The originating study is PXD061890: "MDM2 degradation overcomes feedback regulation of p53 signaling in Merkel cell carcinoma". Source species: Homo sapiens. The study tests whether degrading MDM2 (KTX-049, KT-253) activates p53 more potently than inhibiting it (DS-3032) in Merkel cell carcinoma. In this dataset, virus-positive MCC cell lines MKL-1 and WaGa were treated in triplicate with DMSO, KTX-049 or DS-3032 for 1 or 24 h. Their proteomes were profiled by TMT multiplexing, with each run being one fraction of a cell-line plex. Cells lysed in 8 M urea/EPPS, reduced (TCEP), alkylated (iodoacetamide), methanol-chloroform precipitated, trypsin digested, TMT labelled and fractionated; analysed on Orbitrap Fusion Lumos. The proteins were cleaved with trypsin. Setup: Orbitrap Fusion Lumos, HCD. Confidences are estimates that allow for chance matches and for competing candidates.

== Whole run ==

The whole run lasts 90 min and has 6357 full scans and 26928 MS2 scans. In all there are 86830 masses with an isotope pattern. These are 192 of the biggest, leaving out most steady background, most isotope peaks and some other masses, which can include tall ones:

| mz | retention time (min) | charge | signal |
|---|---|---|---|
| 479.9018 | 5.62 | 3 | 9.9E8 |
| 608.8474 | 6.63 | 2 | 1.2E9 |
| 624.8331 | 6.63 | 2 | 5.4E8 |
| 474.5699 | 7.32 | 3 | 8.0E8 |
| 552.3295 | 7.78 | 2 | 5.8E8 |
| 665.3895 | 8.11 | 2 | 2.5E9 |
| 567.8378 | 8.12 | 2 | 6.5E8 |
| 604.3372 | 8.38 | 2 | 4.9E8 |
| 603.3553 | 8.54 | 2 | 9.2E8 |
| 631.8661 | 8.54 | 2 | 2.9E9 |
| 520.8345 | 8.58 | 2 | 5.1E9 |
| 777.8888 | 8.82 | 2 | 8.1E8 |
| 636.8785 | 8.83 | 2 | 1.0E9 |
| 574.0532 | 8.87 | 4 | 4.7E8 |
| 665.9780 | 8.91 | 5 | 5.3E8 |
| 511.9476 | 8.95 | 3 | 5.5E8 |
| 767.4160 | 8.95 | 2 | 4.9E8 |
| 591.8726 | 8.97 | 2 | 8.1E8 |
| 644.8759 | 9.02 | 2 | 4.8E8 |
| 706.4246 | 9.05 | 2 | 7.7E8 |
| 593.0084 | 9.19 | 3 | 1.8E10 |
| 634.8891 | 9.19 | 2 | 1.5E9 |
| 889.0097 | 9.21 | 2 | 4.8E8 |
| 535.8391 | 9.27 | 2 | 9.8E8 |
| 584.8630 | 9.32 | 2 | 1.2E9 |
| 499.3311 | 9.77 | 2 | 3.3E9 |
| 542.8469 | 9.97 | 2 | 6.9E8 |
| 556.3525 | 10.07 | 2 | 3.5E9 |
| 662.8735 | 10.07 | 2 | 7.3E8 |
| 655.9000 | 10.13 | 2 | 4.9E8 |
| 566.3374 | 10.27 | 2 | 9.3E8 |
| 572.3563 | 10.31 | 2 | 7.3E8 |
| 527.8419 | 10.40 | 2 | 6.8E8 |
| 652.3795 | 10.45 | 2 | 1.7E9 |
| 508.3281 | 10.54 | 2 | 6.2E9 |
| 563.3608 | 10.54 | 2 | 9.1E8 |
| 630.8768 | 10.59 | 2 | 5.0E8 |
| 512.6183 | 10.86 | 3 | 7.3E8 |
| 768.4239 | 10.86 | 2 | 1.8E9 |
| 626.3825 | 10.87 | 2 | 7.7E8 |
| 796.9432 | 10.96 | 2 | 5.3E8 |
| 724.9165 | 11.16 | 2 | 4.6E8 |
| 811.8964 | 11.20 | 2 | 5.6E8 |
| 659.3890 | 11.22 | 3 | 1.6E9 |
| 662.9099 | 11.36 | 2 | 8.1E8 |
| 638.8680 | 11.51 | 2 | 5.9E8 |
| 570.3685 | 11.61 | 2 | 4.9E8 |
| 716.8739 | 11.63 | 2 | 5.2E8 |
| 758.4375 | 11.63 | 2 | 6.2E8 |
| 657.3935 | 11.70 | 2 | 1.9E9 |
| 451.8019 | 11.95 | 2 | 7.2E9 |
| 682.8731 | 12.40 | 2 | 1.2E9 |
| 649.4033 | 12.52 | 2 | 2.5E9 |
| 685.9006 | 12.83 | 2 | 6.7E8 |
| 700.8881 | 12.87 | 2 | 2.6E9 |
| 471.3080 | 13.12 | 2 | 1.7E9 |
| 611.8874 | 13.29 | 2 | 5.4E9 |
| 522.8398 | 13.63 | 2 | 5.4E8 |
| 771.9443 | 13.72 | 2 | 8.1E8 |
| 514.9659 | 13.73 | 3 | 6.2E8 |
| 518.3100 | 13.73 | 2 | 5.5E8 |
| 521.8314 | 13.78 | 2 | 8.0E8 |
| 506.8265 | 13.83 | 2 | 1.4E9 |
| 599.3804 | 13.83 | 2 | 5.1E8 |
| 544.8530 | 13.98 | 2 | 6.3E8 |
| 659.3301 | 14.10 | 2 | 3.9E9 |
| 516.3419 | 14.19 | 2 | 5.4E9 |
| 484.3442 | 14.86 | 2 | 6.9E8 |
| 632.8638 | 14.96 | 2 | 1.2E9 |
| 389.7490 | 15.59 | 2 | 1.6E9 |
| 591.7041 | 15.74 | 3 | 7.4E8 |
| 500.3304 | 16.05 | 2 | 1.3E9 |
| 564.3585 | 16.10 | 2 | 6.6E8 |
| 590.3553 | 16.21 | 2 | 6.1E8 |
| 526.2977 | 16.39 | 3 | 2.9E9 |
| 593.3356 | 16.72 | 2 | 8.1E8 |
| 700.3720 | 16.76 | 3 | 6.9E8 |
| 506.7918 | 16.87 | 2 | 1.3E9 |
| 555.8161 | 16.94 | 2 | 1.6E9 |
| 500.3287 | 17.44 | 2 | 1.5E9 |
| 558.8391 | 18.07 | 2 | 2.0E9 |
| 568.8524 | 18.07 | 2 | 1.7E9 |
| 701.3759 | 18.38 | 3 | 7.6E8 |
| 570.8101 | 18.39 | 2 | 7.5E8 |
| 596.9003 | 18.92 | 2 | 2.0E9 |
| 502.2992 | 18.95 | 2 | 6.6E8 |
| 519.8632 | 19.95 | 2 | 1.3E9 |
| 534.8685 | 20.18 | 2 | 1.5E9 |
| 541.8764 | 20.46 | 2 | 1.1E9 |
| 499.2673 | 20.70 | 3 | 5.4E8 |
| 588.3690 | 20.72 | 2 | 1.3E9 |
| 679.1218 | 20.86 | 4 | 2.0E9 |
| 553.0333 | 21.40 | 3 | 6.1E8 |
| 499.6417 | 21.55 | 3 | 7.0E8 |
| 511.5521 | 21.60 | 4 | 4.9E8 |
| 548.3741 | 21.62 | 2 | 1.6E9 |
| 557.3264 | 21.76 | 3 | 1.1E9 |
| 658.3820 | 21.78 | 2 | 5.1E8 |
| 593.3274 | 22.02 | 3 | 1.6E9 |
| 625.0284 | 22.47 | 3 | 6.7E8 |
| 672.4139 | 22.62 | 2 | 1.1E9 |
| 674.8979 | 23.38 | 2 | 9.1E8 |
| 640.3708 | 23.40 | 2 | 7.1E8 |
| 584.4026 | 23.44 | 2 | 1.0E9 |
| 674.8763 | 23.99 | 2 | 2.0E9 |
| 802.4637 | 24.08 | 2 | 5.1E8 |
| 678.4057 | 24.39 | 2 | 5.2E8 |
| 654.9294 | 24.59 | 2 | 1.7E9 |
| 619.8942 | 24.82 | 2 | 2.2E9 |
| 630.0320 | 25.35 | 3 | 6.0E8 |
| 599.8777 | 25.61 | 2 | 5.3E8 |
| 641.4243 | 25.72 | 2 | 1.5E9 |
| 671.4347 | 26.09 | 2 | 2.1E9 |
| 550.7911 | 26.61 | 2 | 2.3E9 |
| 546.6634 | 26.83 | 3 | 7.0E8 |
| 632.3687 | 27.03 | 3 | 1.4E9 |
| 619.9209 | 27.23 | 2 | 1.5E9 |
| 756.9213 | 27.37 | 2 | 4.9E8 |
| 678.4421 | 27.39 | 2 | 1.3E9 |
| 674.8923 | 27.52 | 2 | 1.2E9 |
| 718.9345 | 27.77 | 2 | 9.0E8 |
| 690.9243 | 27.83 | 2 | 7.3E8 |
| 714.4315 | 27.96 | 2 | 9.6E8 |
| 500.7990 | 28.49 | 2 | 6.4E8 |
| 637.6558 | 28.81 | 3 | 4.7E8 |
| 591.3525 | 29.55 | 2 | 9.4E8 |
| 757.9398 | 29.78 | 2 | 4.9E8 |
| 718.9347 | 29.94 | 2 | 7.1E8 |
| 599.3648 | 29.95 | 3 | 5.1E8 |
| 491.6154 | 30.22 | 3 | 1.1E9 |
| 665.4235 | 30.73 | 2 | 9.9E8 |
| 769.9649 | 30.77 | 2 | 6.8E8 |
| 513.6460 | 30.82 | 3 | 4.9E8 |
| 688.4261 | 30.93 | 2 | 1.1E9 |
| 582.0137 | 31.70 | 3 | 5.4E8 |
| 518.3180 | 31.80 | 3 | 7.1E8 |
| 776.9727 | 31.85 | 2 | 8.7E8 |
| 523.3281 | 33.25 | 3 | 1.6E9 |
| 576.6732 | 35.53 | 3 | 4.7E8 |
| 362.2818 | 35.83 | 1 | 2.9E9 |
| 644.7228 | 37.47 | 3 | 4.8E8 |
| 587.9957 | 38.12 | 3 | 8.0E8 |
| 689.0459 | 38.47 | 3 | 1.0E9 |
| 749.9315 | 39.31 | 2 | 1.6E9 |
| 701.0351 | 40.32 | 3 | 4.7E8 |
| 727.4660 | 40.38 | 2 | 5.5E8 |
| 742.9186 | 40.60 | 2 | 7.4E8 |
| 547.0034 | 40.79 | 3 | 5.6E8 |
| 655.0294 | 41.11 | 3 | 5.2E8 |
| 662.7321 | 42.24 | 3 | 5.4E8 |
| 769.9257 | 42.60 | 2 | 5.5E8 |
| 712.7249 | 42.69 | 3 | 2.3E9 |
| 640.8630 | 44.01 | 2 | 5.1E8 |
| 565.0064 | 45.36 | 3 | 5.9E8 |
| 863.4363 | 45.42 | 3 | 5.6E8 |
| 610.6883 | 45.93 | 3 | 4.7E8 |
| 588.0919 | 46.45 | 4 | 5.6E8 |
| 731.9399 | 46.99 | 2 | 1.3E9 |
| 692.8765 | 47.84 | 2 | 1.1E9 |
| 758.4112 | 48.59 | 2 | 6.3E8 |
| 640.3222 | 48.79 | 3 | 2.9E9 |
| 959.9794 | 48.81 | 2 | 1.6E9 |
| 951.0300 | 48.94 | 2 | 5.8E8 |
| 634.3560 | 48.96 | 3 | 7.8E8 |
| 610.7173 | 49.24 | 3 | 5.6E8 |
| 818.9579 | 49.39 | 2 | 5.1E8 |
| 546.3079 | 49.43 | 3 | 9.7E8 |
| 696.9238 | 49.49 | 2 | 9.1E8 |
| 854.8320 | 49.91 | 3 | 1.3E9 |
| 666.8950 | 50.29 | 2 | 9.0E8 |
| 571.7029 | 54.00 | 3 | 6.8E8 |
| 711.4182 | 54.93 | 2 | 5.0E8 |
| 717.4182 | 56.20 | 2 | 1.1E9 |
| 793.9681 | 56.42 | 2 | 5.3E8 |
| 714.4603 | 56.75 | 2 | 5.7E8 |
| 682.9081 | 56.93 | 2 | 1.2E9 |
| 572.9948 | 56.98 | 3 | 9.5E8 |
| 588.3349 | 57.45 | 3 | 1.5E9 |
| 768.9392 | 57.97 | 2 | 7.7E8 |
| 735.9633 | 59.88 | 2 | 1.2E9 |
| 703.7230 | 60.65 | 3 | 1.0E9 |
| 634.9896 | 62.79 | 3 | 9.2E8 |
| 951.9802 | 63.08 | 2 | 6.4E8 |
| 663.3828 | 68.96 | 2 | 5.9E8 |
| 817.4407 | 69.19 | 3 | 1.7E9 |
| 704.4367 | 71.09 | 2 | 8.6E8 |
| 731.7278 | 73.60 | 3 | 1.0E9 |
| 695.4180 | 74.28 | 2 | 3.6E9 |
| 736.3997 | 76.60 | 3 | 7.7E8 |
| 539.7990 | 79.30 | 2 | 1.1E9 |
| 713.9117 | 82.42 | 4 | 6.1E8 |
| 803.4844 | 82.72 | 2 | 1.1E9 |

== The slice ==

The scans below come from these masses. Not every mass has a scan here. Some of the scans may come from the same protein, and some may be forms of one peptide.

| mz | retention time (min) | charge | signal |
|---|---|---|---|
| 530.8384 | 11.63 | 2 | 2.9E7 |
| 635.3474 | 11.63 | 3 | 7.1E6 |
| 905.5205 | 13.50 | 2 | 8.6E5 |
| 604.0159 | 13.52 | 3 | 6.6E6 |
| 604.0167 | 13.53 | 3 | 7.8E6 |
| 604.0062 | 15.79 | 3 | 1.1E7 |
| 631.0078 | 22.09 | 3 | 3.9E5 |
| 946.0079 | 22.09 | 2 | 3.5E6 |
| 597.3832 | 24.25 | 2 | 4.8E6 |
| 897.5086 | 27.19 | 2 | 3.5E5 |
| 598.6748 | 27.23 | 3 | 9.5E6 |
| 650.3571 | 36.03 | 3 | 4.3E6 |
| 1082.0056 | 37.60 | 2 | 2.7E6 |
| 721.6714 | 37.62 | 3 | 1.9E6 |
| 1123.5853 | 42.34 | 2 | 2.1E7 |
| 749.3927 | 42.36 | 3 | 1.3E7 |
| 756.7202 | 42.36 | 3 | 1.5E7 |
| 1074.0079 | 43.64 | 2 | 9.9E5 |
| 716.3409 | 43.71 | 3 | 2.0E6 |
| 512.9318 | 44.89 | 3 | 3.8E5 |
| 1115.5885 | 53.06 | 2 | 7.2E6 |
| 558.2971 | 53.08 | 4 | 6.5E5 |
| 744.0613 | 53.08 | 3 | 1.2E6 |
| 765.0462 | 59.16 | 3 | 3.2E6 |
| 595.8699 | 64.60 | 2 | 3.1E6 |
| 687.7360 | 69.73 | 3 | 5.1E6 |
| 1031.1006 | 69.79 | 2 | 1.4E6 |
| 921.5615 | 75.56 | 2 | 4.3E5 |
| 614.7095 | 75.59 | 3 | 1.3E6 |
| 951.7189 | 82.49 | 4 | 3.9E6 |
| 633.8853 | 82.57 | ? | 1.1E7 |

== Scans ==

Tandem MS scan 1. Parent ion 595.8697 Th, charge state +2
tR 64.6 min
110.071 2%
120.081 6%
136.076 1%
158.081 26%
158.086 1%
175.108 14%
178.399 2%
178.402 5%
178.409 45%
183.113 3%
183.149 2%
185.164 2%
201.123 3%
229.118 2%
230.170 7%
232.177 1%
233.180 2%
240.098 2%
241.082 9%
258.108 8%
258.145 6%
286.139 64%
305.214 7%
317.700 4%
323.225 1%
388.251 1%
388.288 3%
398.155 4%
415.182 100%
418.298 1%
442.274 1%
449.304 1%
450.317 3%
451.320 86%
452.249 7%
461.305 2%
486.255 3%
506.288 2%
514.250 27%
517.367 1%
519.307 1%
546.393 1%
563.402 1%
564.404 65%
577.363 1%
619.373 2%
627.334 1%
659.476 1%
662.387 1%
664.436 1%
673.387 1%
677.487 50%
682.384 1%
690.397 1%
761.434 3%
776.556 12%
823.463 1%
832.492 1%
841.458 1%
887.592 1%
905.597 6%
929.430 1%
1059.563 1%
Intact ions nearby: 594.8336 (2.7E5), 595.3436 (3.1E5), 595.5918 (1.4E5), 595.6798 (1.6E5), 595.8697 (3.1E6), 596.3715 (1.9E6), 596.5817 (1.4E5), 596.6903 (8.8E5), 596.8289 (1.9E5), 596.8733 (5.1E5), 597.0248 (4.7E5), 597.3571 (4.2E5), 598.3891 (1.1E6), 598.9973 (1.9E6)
Assigned peaks:
201.12 int. VE-28
229.12 int. VE
258.15 a3
286.14 b3
305.21 cleaved tag
415.18 b4
451.32 y1
486.26 a5
514.25 b5
546.39 y2-18
564.40 y2
627.33 b6
659.48 y3-18
677.49 y3
776.56 y4
887.59 y5-18
905.60 y5
Proposed sequence: DAVEVLIK(+304.21), secure, 99%
Protein: Uveal autoantigen with coiled-coil domains and ankyrin repeats (UACA, Q9BZF9)

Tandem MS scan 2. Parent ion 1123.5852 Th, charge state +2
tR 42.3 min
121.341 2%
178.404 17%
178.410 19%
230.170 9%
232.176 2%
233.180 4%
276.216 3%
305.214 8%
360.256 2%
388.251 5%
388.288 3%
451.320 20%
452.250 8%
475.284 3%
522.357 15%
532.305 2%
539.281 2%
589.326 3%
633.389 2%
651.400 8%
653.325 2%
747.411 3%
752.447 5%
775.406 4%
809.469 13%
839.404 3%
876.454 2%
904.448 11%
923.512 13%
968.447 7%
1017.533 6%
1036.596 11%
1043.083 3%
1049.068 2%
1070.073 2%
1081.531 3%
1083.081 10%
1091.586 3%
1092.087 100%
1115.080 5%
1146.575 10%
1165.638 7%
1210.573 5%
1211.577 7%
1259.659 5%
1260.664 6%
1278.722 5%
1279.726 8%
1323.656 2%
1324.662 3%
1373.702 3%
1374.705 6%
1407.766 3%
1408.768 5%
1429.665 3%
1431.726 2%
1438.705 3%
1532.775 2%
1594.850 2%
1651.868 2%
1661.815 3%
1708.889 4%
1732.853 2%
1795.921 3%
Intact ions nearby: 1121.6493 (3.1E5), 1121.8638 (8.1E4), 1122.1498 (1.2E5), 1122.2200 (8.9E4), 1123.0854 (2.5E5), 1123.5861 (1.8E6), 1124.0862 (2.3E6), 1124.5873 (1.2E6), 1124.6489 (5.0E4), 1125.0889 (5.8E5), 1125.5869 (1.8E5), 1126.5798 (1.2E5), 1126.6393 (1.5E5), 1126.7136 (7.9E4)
Assigned peaks:
305.21 cleaved tag
451.32 y1
452.25 b1
475.28 b2-64
522.36 y2
532.31 b3-64
539.28 b2
589.33 b4-64
633.39 y3-18
651.40 y3
653.33 b4
752.45 y4
775.41 b5-64
809.47 y5
839.40 b5
904.45 b6-64
923.51 y6
968.45 b6
1017.53 b7-64
1036.60 y7
1081.53 b7
1091.59 prec-64^2+
1115.08 prec-17^2+
1146.58 b8-64
1165.64 y8
1210.57 b8
1211.58 b8 isotope
1259.66 b9-64
1260.66 b9-64 isotope
1278.72 y9
1279.73 y9 isotope
1323.66 b9
1373.70 b10-64
1407.77 y10
1408.77 y10 isotope
Proposed sequence: (+304.21)-M(+15.99)SGGWELELNGTEAK(+304.21), secure, 99%
Protein: Complement component 1 Q subcomponent-binding protein, mitochondrial (C1QBP, Q07021)

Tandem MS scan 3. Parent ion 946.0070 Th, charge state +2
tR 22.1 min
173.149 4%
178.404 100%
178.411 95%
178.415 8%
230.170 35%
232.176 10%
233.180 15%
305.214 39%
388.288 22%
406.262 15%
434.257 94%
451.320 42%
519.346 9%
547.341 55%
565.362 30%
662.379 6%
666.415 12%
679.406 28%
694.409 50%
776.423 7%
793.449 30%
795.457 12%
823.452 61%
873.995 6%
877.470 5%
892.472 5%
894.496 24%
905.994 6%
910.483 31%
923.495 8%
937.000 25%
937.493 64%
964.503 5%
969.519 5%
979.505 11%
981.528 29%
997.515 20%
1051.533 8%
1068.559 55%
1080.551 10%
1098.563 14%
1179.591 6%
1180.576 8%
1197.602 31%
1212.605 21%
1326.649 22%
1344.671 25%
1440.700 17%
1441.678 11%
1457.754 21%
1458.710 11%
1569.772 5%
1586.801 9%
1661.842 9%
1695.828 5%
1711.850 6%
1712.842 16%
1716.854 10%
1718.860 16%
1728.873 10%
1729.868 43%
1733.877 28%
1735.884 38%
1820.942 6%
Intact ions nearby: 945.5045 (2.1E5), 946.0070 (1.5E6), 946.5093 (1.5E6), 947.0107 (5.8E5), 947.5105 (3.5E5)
Assigned peaks:
305.21 cleaved tag
406.26 a1
434.26 b1
451.32 y1
519.35 a2
547.34 b2
565.36 y2
662.38 y3-17
666.42 a3
679.41 y3
694.41 b3
776.42 y4-17
793.45 y4
795.46 a4
823.45 b4
877.47 y5-17
892.47 b5-18
894.50 y5
910.48 b5
937.00 prec-18^2+
937.49 prec-17^2+
964.50 y6-17
969.52 a6
979.51 b6-18
981.53 y6
997.52 b6
1051.53 y7-17
1068.56 y7
1080.55 b7-18
1098.56 b7
1179.59 y8-18
1180.58 y8-17
1197.60 y8
1212.61 b8
1326.65 b9
1344.67 y9
1440.70 b10
1457.75 y10
Proposed sequence: (+304.21)-ELFESSTNNNK(+304.21), secure, 99%
Protein: Unconventional myosin-VI (MYO6, Q9UM54)

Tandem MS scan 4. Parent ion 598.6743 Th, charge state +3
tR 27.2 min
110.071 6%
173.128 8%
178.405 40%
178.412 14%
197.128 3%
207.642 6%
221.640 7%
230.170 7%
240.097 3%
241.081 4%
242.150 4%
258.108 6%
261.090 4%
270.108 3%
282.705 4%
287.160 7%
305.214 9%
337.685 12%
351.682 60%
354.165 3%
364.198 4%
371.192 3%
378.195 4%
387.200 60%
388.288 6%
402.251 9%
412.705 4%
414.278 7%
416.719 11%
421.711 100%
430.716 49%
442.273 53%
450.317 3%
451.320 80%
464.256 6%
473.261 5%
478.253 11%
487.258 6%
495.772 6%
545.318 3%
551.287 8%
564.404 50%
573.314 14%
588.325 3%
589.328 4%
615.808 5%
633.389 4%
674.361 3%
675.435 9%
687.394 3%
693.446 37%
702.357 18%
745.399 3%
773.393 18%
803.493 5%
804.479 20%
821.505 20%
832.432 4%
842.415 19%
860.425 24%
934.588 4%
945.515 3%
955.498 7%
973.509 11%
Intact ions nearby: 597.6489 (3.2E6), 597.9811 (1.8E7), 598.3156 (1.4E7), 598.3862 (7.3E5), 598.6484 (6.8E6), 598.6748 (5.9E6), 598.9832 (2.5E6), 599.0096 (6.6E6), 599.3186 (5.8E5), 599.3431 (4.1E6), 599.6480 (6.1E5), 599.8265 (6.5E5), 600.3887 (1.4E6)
Assigned peaks:
110.07 imm H
221.64 b1^2+
240.10 int. QE-18
242.15 int. LQ
258.11 int. QE
261.09 int. ME
282.71 y2^2+
287.16 b2^2+
305.21 cleaved tag
351.68 b3^2+
371.19 int. LQE
378.20 b4-18^2+
387.20 b4^2+
402.25 y4-18^2+
414.28 a1
421.71 b5-18^2+
430.72 b5^2+
442.27 b1
451.32 y1
478.25 b6-18^2+
487.26 b6^2+
545.32 a2
551.29 b7^2+
564.40 y2
573.31 b2
615.81 b8^2+
674.36 a3
675.44 y3-18
693.45 y3
702.36 b3
745.40 a4
773.39 b4
803.49 y4-18
804.48 y4-17
821.51 y4
832.43 a5
842.42 b5-18
860.43 b5
934.59 y5
945.52 a6
955.50 b6-18
973.51 b6
Proposed sequence: (+304.21)-HMEASLQELK(+304.21), secure, 99%
Protein: Insulin-like growth factor-binding protein 5 (IGFBP5, P24593)

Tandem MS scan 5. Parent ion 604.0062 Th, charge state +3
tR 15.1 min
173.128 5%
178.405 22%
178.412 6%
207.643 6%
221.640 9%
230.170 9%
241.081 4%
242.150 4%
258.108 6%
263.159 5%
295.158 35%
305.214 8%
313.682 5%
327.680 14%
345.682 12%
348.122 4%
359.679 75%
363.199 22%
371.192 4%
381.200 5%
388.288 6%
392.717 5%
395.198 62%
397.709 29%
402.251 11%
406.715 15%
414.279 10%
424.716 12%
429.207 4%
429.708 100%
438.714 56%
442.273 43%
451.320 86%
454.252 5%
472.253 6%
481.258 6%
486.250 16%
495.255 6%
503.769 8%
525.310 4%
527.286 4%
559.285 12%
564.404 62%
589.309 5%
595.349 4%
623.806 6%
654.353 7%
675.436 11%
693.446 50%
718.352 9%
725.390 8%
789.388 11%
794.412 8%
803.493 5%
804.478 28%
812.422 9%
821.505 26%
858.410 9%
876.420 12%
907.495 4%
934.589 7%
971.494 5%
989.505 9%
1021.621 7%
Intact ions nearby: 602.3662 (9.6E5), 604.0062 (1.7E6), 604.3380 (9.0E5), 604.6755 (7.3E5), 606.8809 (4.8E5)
Relative to scan 4, this peptide measures about 16.00 Da heavier. Recurring here: that scan's b1, b1^2+, y1, y2, y3, y4 and y5. Moved by the same mass, divided by the ion's charge: scan 4's b2 to 589.31, b2^2+ to 295.16, b3 to 718.35, b3^2+ to 359.68, b4 to 789.39.
Assigned peaks:
221.64 b1^2+
242.15 int. LQ
258.11 int. QE
295.16 b2^2+
305.21 cleaved tag
348.12 int. M(+15.99)EA
359.68 b3^2+
371.19 int. LQE
395.20 b4^2+
402.25 y4-18^2+
414.28 a1
429.71 b5-18^2+
438.71 b5^2+
442.27 b1
451.32 y1
486.25 b6-18^2+
495.26 b6^2+
525.31 b2-64
559.29 b7^2+
564.40 y2
589.31 b2
623.81 b8^2+
654.35 b3-64
675.44 y3-18
693.45 y3
718.35 b3
725.39 b4-64
789.39 b4
803.49 y4-18
804.48 y4-17
812.42 b5-64
821.51 y4
858.41 b5-18
876.42 b5
934.59 y5
971.49 b6-18
989.51 b6
1021.62 y6
Proposed sequence: (+304.21)-HM(+15.99)EASLQELK(+304.21), secure, 99%
Protein: Insulin-like growth factor-binding protein 5 (IGFBP5, P24593)

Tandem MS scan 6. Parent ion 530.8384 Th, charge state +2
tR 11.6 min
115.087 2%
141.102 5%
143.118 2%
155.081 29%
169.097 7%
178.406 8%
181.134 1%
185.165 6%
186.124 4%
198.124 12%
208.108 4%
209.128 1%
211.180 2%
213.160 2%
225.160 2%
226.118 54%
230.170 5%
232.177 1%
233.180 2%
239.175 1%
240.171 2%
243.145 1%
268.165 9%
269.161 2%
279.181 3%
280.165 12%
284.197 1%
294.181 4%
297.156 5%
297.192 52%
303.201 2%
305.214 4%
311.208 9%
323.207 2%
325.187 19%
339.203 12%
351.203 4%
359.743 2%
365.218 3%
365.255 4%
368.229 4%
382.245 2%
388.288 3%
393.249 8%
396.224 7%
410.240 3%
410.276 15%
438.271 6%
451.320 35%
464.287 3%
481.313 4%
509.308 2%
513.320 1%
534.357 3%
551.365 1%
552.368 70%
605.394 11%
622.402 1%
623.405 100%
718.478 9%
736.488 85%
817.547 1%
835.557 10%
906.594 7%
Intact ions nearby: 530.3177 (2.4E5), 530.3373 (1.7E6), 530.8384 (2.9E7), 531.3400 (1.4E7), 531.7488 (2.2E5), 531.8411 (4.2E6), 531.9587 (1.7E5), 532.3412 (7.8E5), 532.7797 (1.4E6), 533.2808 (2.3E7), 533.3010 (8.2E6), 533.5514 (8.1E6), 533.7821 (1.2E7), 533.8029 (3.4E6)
Assigned peaks:
141.10 int. PA-28
155.08 b2
169.10 int. PA
185.17 int. VL-28
198.12 a3
208.11 b3-18
213.16 int. VL
226.12 b3
268.17 int. PAV
284.20 int. AVL
297.19 a4
305.21 cleaved tag
325.19 b4
359.74 y4-18^2+
410.28 a5
438.27 b5
451.32 y1
481.31 a6
509.31 b6
534.36 y2-18
552.37 y2
605.39 y3-18
623.41 y3
718.48 y4-18
736.49 y4
817.55 y5-18
835.56 y5
906.59 y6
Proposed sequence: GPAVLATK(+304.21), secure, 99%
Protein: Unconventional myosin-VI (MYO6, Q9UM54)

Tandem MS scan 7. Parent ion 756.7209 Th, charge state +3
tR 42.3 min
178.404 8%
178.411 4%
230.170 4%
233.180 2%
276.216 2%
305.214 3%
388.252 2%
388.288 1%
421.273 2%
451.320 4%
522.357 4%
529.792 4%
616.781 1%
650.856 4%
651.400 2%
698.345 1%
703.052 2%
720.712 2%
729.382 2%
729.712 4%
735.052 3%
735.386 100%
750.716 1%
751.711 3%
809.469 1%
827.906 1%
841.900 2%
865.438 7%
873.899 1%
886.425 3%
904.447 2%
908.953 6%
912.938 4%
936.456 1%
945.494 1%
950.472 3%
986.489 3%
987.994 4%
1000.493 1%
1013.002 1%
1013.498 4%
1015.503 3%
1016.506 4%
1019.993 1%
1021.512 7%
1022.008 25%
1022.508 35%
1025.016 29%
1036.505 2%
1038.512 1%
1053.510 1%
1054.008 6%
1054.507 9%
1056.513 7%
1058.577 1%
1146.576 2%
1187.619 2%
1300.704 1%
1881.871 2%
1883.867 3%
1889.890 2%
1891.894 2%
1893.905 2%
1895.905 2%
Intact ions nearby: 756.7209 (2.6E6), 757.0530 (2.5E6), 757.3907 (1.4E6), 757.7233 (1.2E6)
Assigned peaks: no assignments
Proposed sequence: unassigned

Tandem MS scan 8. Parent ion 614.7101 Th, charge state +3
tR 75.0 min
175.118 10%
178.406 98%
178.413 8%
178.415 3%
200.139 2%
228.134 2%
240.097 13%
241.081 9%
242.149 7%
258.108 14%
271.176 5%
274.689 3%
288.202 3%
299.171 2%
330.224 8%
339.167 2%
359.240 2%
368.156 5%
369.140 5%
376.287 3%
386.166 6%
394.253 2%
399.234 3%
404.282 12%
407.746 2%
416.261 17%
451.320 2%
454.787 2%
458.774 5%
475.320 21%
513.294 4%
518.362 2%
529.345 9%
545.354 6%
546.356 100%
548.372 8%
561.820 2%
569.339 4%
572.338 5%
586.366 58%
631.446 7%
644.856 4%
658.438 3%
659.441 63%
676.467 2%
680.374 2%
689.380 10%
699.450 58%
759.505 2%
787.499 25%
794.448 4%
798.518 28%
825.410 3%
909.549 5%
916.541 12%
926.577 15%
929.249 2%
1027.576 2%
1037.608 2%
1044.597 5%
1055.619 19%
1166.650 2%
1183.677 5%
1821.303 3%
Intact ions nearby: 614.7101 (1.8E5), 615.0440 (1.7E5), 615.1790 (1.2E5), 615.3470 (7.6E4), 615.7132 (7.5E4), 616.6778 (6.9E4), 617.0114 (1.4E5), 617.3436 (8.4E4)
Assigned peaks:
175.12 y1
200.14 int. QV-28
228.13 int. QV
240.10 int. QE-18
242.15 int. IQ
258.11 int. QE
271.18 y2-17
288.20 y2
299.17 int. GLGA
359.24 y3
368.16 int. QEQ-18
376.29 a1
386.17 int. QEQ
399.23 y4-17
404.28 b1
416.26 y4
475.32 b2
518.36 a3
529.35 y5
546.36 b3
569.34 y6-17
586.37 y6
631.45 a4
659.44 b4
699.45 y7
759.51 a5
787.50 b5
798.52 y8
909.55 y9-17
916.54 b6
926.58 y9
1027.58 b7-17
1037.61 y10-18
1044.60 b7
1055.62 y10
1166.65 y11-17
1183.68 y11
Proposed sequence: (+304.21)-VAAIQEQVLGLGALR, secure, 99%
Protein: Hsp70-binding protein 1 (HSPBP1, Q9NZL4)

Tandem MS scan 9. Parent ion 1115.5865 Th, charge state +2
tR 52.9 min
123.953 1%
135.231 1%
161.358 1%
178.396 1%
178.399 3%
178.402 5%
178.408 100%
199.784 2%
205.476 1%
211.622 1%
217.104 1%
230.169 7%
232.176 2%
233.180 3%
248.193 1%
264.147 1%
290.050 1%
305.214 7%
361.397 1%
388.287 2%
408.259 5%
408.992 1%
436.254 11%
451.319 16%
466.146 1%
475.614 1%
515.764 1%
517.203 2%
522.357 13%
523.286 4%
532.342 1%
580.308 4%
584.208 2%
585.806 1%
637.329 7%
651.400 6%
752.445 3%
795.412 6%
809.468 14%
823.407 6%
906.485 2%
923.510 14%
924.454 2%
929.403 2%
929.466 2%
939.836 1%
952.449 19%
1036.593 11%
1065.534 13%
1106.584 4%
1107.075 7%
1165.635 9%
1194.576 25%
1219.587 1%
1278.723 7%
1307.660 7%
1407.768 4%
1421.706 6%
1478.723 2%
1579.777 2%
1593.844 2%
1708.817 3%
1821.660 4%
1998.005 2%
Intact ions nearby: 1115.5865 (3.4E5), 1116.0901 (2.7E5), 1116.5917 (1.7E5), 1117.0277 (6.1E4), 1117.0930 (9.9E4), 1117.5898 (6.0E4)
Against scan 2, this peptide measures about 16.00 Da lighter. The peaks in common include scan 2's y3, y4, y5, y6, y7, y8, y9 and y10. Moved by the same mass: scan 2's b1 to 436.25, b2 to 523.29, b4 to 637.33, b5 to 823.41, b6 to 952.45.
Assigned peaks:
305.21 cleaved tag
408.26 a1
436.25 b1
451.32 y1
522.36 y2
523.29 b2
580.31 b3
637.33 b4
651.40 y3
752.45 y4
795.41 a5
809.47 y5
823.41 b5
906.49 y6-17
923.51 y6
924.45 a6
952.45 b6
1036.59 y7
1065.53 b7
1106.58 prec-18^2+
1107.08 prec-17^2+
1165.64 y8
1194.58 b8
1278.72 y9
1307.66 b9
1407.77 y10
1421.71 b10
1478.72 b11
1579.78 b12
1593.84 y11
1708.82 b13
Proposed sequence: (+304.21)-MSGGWELELNGTEAK(+304.21), secure, 99%
Protein: Complement component 1 Q subcomponent-binding protein, mitochondrial (C1QBP, Q07021)

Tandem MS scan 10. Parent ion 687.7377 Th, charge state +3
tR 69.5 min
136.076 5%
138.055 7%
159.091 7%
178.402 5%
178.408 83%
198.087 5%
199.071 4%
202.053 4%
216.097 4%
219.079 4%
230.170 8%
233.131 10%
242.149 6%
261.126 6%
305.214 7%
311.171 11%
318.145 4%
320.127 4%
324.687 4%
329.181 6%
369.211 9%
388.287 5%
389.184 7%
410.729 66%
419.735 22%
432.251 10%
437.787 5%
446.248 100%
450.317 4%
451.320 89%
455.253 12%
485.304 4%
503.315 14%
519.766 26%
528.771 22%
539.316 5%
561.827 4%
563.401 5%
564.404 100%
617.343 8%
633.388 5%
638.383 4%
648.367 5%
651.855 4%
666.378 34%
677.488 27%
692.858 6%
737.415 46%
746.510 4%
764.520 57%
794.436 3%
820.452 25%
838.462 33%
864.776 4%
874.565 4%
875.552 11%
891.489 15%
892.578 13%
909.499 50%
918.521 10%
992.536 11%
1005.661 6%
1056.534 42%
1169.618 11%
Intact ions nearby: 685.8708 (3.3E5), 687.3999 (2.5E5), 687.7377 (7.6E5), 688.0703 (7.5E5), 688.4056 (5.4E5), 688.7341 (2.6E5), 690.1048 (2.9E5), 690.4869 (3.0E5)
Assigned peaks:
136.08 imm Y
198.09 int. QS-18
216.10 int. QS
219.08 int. AM(+15.99)
233.13 int. M(+15.99)L-28
242.15 int. LQ
261.13 int. M(+15.99)L
305.21 cleaved tag
311.17 int. LQS-18
320.13 int. TAM(+15.99)
329.18 int. LQS
389.18 int. M(+15.99)LQ
437.79 y5-18^2+
451.32 y1
485.30 b2-18
503.32 b2
564.40 y2
638.38 a3
648.37 b3-18
666.38 b3
677.49 y3
737.42 b4
746.51 y4-18
764.52 y4
820.45 b5-18
838.46 b5
874.57 y5-18
875.55 y5-17
891.49 b6-18
892.58 y5
909.50 b6
992.54 b7-64
1005.66 y6
1056.53 b7
1169.62 b8
Proposed sequence: (+304.21)-PTYATAM(+15.99)LQSLLK(+304.21), secure, 99%
Protein: Unconventional myosin-VI (MYO6, Q9UM54)

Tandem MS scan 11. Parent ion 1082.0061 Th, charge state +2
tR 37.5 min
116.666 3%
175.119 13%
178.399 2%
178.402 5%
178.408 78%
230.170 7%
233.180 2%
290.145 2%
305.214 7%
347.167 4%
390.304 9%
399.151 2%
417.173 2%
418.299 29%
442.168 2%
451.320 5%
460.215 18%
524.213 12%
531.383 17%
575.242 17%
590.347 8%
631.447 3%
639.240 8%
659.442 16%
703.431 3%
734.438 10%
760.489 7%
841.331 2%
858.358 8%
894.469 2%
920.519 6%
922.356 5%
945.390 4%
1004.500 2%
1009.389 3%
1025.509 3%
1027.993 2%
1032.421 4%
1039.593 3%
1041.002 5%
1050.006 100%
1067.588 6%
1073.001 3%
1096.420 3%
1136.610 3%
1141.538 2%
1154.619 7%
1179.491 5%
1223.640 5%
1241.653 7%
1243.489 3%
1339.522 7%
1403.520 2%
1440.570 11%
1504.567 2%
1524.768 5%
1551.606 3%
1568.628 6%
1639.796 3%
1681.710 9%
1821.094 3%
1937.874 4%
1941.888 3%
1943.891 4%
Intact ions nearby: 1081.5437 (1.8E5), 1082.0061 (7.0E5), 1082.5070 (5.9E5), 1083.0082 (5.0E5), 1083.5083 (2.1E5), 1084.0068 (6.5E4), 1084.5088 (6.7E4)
Assigned peaks:
175.12 y1
290.15 y2
305.21 cleaved tag
390.30 a1
399.15 int. PADD
418.30 b1
460.22 y4-64
524.21 y4
531.38 b2
575.24 y5-64
631.45 a3
639.24 y5
659.44 b3
760.49 b4
858.36 y8-64
920.52 b5
922.36 y8
945.39 y9-64
1009.39 y9
1032.42 y10-64
1039.59 a6
1050.01 prec-64^2+
1067.59 b6
1073.00 prec-18^2+
1096.42 y10
1136.61 b7-18
1154.62 b7
1179.49 y11-64
1223.64 b8-18
1241.65 b8
1243.49 y11
1339.52 y12-64
1403.52 y12
1440.57 y13-64
1504.57 y13
1524.77 b11
1568.63 y14-64
1639.80 b12
1681.71 y15-64
Proposed sequence: (+304.21)-LLQTC(+57.02)FSSPADDSM(+15.99)DR, secure, 99%
Protein: Hsp70-binding protein 1 (HSPBP1, Q9NZL4)

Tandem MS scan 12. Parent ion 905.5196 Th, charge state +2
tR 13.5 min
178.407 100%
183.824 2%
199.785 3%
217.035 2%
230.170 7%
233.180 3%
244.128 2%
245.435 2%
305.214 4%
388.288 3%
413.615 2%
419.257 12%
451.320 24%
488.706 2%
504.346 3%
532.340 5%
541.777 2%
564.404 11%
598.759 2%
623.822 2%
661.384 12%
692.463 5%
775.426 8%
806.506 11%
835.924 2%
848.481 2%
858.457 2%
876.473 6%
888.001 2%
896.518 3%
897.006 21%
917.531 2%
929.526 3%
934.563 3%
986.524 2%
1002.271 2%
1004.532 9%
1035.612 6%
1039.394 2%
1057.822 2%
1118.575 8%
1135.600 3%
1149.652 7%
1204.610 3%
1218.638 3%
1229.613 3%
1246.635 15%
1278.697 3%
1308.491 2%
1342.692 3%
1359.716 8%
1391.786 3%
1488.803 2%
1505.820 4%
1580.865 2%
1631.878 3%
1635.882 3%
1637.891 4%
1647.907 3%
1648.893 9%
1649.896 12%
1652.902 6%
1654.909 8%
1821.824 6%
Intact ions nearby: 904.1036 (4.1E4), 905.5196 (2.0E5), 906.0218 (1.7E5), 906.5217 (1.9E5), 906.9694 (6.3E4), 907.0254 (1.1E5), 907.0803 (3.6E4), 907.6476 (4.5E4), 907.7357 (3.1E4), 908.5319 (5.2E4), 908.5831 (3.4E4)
Assigned peaks:
305.21 cleaved tag
419.26 b1
451.32 y1
504.35 a2
532.34 b2
564.40 y2
661.38 b3
692.46 y3
775.43 b4
806.51 y4
848.48 a5
858.46 b5-18
876.47 b5
896.52 prec-18^2+
897.01 prec-17^2+
917.53 y5-17
934.56 y5
986.52 b6-18
1004.53 b6
1035.61 y6
1118.58 b7
1149.65 y7
1218.64 a8
1229.61 b8-17
1246.64 b8
1278.70 y8
1342.69 b9-17
1359.72 b9
1391.79 y9
Proposed sequence: (+304.21)-NLENTQNQIK(+304.21), secure, 99%
Protein: Uveal autoantigen with coiled-coil domains and ankyrin repeats (UACA, Q9BZF9)

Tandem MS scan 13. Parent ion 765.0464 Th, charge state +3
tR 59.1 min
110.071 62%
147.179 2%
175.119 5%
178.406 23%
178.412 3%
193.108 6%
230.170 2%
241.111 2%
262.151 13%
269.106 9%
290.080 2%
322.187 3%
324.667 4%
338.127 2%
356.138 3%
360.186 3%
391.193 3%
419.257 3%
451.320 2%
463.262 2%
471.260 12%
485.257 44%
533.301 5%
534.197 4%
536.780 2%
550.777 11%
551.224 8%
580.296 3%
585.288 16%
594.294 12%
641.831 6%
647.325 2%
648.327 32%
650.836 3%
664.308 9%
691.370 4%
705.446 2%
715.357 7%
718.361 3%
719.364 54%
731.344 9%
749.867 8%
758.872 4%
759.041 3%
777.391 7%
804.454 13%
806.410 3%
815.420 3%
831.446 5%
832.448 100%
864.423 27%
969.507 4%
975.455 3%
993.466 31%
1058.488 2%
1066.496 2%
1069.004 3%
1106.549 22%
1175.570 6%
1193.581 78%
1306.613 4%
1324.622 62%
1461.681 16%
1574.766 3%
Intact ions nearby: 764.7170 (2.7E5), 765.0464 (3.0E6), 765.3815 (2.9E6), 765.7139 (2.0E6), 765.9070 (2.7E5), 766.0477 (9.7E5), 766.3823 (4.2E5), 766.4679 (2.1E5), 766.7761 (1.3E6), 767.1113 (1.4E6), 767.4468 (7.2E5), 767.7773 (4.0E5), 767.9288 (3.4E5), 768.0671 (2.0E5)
Assigned peaks:
110.07 imm H
175.12 y1
241.11 int. HM-28
262.15 y2
269.11 int. HM
290.08 int. C(+57.02)E
322.19 int. ALH
338.13 int. HMS-18
356.14 int. HMS
391.19 y3
419.26 b1
485.26 b6^2+
533.30 b2
534.20 y4-17
550.78 b7^2+
551.22 y4
585.29 b8-18^2+
594.29 b8^2+
641.83 b9-18^2+
648.33 b3
650.84 b9^2+
664.31 y5
691.37 a4
715.36 b10^2+
719.36 b4
731.34 y12^2+
749.87 b11-18^2+
758.87 b11^2+
759.04 prec-18^3+
777.39 y6
804.45 a5
806.41 b12-18^2+
815.42 b12^2+
832.45 b5
864.42 y7
969.51 b6
975.46 y8-18
993.47 y8
1106.55 y9
1175.57 y10-18
1193.58 y10
1306.61 y11-18
1324.62 y11
1461.68 y12
1574.77 y13
Proposed sequence: (+304.21)-NNDALHMSLESLIC(+57.02)ESR, secure, 99%
Protein: Unconventional myosin-VI (MYO6, Q9UM54)

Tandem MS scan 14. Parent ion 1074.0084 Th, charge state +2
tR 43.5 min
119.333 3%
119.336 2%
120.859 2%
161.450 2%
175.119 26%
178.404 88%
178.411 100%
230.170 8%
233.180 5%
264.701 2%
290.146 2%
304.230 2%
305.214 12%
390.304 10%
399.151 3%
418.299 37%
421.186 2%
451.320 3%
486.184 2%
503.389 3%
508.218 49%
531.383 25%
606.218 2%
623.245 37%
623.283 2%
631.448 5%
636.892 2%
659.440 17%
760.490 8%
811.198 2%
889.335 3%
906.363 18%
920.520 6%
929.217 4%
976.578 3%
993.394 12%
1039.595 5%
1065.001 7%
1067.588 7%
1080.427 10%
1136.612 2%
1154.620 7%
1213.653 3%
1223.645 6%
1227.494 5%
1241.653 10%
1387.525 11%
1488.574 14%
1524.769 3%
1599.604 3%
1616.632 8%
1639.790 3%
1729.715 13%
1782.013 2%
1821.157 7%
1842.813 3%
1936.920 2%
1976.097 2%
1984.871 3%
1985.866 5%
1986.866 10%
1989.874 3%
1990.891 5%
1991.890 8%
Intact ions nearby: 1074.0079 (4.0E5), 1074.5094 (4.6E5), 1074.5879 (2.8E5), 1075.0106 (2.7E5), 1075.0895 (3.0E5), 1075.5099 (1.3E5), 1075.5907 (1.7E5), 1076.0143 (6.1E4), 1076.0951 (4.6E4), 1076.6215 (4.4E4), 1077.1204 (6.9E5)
Compared with scan 11, the neutral mass is about 16.00 Da lighter. Shared peaks include scan 11's b5, b6, b7, b8, b11, b12, y1 and y2. Moved by the same mass: that scan's y4 to 508.22, y5 to 623.25, y8 to 906.36, y9 to 993.39, y10 to 1080.43.
Assigned peaks:
175.12 y1
290.15 y2
305.21 cleaved tag
390.30 a1
399.15 int. PADD
418.30 b1
421.19 y3
486.18 int. PADDS
503.39 a2
508.22 y4
531.38 b2
606.22 y5-17
623.25 y5
631.45 a3
659.44 b3
760.49 b4
889.34 y8-17
906.36 y8
920.52 b5
993.39 y9
1039.60 a6
1065.00 prec-18^2+
1067.59 b6
1080.43 y10
1136.61 b7-18
1154.62 b7
1213.65 a8
1223.65 b8-18
1227.49 y11
1241.65 b8
1387.53 y12
1488.57 y13
1524.77 b11
1599.60 y14-17
1616.63 y14
1639.79 b12
1729.72 y15
Proposed sequence: (+304.21)-LLQTC(+57.02)FSSPADDSMDR, secure, 99%
Protein: Hsp70-binding protein 1 (HSPBP1, Q9NZL4)

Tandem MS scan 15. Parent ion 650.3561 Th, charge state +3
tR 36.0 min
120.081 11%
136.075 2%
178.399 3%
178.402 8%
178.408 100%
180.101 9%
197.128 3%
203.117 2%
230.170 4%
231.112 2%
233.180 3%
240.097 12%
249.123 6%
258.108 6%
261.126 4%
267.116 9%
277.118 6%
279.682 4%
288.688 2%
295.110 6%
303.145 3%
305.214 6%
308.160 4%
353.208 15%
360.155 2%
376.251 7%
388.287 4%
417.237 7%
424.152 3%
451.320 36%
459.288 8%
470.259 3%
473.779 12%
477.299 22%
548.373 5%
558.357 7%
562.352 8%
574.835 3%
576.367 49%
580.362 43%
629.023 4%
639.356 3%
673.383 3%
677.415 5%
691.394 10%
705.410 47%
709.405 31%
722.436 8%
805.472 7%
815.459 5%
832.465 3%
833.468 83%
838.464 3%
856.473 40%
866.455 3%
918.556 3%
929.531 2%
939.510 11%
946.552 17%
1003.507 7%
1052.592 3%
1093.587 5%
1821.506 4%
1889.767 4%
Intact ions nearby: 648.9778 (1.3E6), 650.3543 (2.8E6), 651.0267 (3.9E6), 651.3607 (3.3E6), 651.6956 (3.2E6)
Assigned peaks:
120.08 imm F
240.10 int. EQ-18
249.12 int. FE-28
258.11 int. EQ
261.13 int. LM(+15.99)
267.12 int. M(+15.99)F-28
277.12 int. FE
295.11 int. M(+15.99)F
305.21 cleaved tag
376.25 b1
424.15 int. M(+15.99)FE
451.32 y1
459.29 b2-18
470.26 int. VEQL
477.30 b2
548.37 a3
558.36 b3-18
562.35 y2-18
576.37 b3
580.36 y2
629.02 prec-64^3+
677.42 a4
691.39 y3-18
705.41 b4
709.41 y3
805.47 a5
815.46 b5-18
833.47 b5
838.46 y4-18
856.47 y4
918.56 a6
929.53 b6-17
939.51 y5-64
946.55 b6
1003.51 y5
1052.59 y6-64
1093.59 b7
Proposed sequence: (+304.21)-ATVEQLM(+15.99)FEEK(+304.21), secure, 99%
Protein: Rab GTPase-binding effector protein 1 (RABEP1, Q15276)

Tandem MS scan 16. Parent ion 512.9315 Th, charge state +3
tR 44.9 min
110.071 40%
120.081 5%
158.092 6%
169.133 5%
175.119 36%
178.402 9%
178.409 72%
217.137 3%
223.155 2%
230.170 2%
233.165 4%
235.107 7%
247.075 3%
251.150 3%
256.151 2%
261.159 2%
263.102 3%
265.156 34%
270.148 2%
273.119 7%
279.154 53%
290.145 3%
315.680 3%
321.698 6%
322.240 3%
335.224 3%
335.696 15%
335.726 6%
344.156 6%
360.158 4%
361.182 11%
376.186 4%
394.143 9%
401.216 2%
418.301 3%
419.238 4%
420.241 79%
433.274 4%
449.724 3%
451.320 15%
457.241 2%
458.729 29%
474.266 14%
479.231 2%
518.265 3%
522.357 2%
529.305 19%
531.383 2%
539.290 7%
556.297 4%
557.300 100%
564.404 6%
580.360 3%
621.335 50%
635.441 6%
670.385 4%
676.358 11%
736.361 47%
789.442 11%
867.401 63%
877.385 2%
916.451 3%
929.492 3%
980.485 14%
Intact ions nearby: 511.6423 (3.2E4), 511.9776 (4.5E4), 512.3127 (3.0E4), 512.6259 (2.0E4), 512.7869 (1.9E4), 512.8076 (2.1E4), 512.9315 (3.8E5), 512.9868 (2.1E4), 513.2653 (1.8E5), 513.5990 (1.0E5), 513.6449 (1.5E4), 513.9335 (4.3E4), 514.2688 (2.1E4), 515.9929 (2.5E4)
Assigned peaks:
110.07 imm H
120.08 imm F
158.09 y1-17
175.12 y1
223.16 int. HL-28
233.17 int. FL-28
235.11 int. DF-28
247.08 int. MD
251.15 int. HL
261.16 int. FL
263.10 int. DF
270.15 b2-18^2+
273.12 y2-17
279.15 b2^2+
290.15 y2
335.70 b3^2+
344.16 y3-17
360.16 int. LMD
361.18 y3
376.19 int. DFL
394.14 int. MDF
401.22 b4^2+
420.24 b1
449.72 b5-18^2+
457.24 y4-17
458.73 b5^2+
474.27 y4
529.31 a2
539.29 b2-18
557.30 b2
621.34 y5
670.39 b3
736.36 y6
867.40 y7
916.45 b5
980.49 y8
Proposed sequence: (+304.21)-DHLMDFLADR, secure, 99%
Protein: Complement component 1 Q subcomponent-binding protein, mitochondrial (C1QBP, Q07021)

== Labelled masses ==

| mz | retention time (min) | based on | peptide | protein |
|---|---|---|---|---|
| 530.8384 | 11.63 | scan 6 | GPAVLATK(+304.21) | MYO6 |
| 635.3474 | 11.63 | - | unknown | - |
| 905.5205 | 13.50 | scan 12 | (+304.21)-NLENTQNQIK(+304.21) | UACA |
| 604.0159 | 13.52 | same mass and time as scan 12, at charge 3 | (+304.21)-NLENTQNQIK(+304.21) | UACA |
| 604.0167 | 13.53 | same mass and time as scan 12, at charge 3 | (+304.21)-NLENTQNQIK(+304.21) | UACA |
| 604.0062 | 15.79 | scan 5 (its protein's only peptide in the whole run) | (+304.21)-HM(+15.99)EASLQELK(+304.21) | IGFBP5 (rests on one peptide) |
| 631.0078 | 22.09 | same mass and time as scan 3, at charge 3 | (+304.21)-ELFESSTNNNK(+304.21) | MYO6 |
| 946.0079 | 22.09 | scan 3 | (+304.21)-ELFESSTNNNK(+304.21) | MYO6 |
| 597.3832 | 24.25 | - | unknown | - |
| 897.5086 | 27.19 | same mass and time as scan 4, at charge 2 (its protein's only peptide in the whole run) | (+304.21)-HMEASLQELK(+304.21) | IGFBP5 (rests on one peptide) |
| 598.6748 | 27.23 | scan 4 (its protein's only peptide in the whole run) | (+304.21)-HMEASLQELK(+304.21) | IGFBP5 (rests on one peptide) |
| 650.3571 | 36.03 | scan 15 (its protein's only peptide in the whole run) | (+304.21)-ATVEQLM(+15.99)FEEK(+304.21) | RABEP1 (rests on one peptide) |
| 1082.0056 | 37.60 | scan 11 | (+304.21)-LLQTC(+57.02)FSSPADDSM(+15.99)DR | HSPBP1 |
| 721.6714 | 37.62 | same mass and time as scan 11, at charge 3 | (+304.21)-LLQTC(+57.02)FSSPADDSM(+15.99)DR | HSPBP1 |
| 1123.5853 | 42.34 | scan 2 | (+304.21)-M(+15.99)SGGWELELNGTEAK(+304.21) | C1QBP |
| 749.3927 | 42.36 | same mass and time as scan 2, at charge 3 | (+304.21)-M(+15.99)SGGWELELNGTEAK(+304.21) | C1QBP |
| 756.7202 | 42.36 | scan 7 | unknown | - |
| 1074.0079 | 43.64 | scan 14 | (+304.21)-LLQTC(+57.02)FSSPADDSMDR | HSPBP1 |
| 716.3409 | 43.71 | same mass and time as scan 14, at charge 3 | (+304.21)-LLQTC(+57.02)FSSPADDSMDR | HSPBP1 |
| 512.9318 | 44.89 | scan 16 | (+304.21)-DHLMDFLADR | C1QBP |
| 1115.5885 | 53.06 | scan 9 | (+304.21)-MSGGWELELNGTEAK(+304.21) | C1QBP |
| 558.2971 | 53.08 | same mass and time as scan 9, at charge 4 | (+304.21)-MSGGWELELNGTEAK(+304.21) | C1QBP |
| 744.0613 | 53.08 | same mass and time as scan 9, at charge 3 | (+304.21)-MSGGWELELNGTEAK(+304.21) | C1QBP |
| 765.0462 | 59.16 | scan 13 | (+304.21)-NNDALHMSLESLIC(+57.02)ESR | MYO6 |
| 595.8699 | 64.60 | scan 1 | DAVEVLIK(+304.21) | UACA |
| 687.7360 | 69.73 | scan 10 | (+304.21)-PTYATAM(+15.99)LQSLLK(+304.21) | MYO6 |
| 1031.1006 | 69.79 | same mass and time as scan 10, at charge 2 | (+304.21)-PTYATAM(+15.99)LQSLLK(+304.21) | MYO6 |
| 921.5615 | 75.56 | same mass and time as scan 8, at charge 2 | (+304.21)-VAAIQEQVLGLGALR | HSPBP1 |
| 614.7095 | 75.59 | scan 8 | (+304.21)-VAAIQEQVLGLGALR | HSPBP1 |
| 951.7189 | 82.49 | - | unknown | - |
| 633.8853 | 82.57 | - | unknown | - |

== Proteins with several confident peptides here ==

- Scans 1 and 12: 2 peptides of Uveal autoantigen with coiled-coil domains and ankyrin repeats (UACA, Q9BZF9). These scans cover residues 214-221 and 910-919 of its 1416 residues.
- Scans 2, 9 and 16: 2 peptides of Complement component 1 Q subcomponent-binding protein, mitochondrial (C1QBP, Q07021). These scans cover residues 105-119 and 237-246 of its 282 residues.
- Scans 3, 6, 10 and 13: 4 peptides of Unconventional myosin-VI (MYO6, Q9UM54). These scans cover residues 597-613, 619-629, 1069-1076 and 1282-1294 of its 1294 residues.
- Scans 8, 11 and 14: 2 peptides of Hsp70-binding protein 1 (HSPBP1, Q9NZL4). These scans cover residues 176-190 and 344-359 of its 359 residues.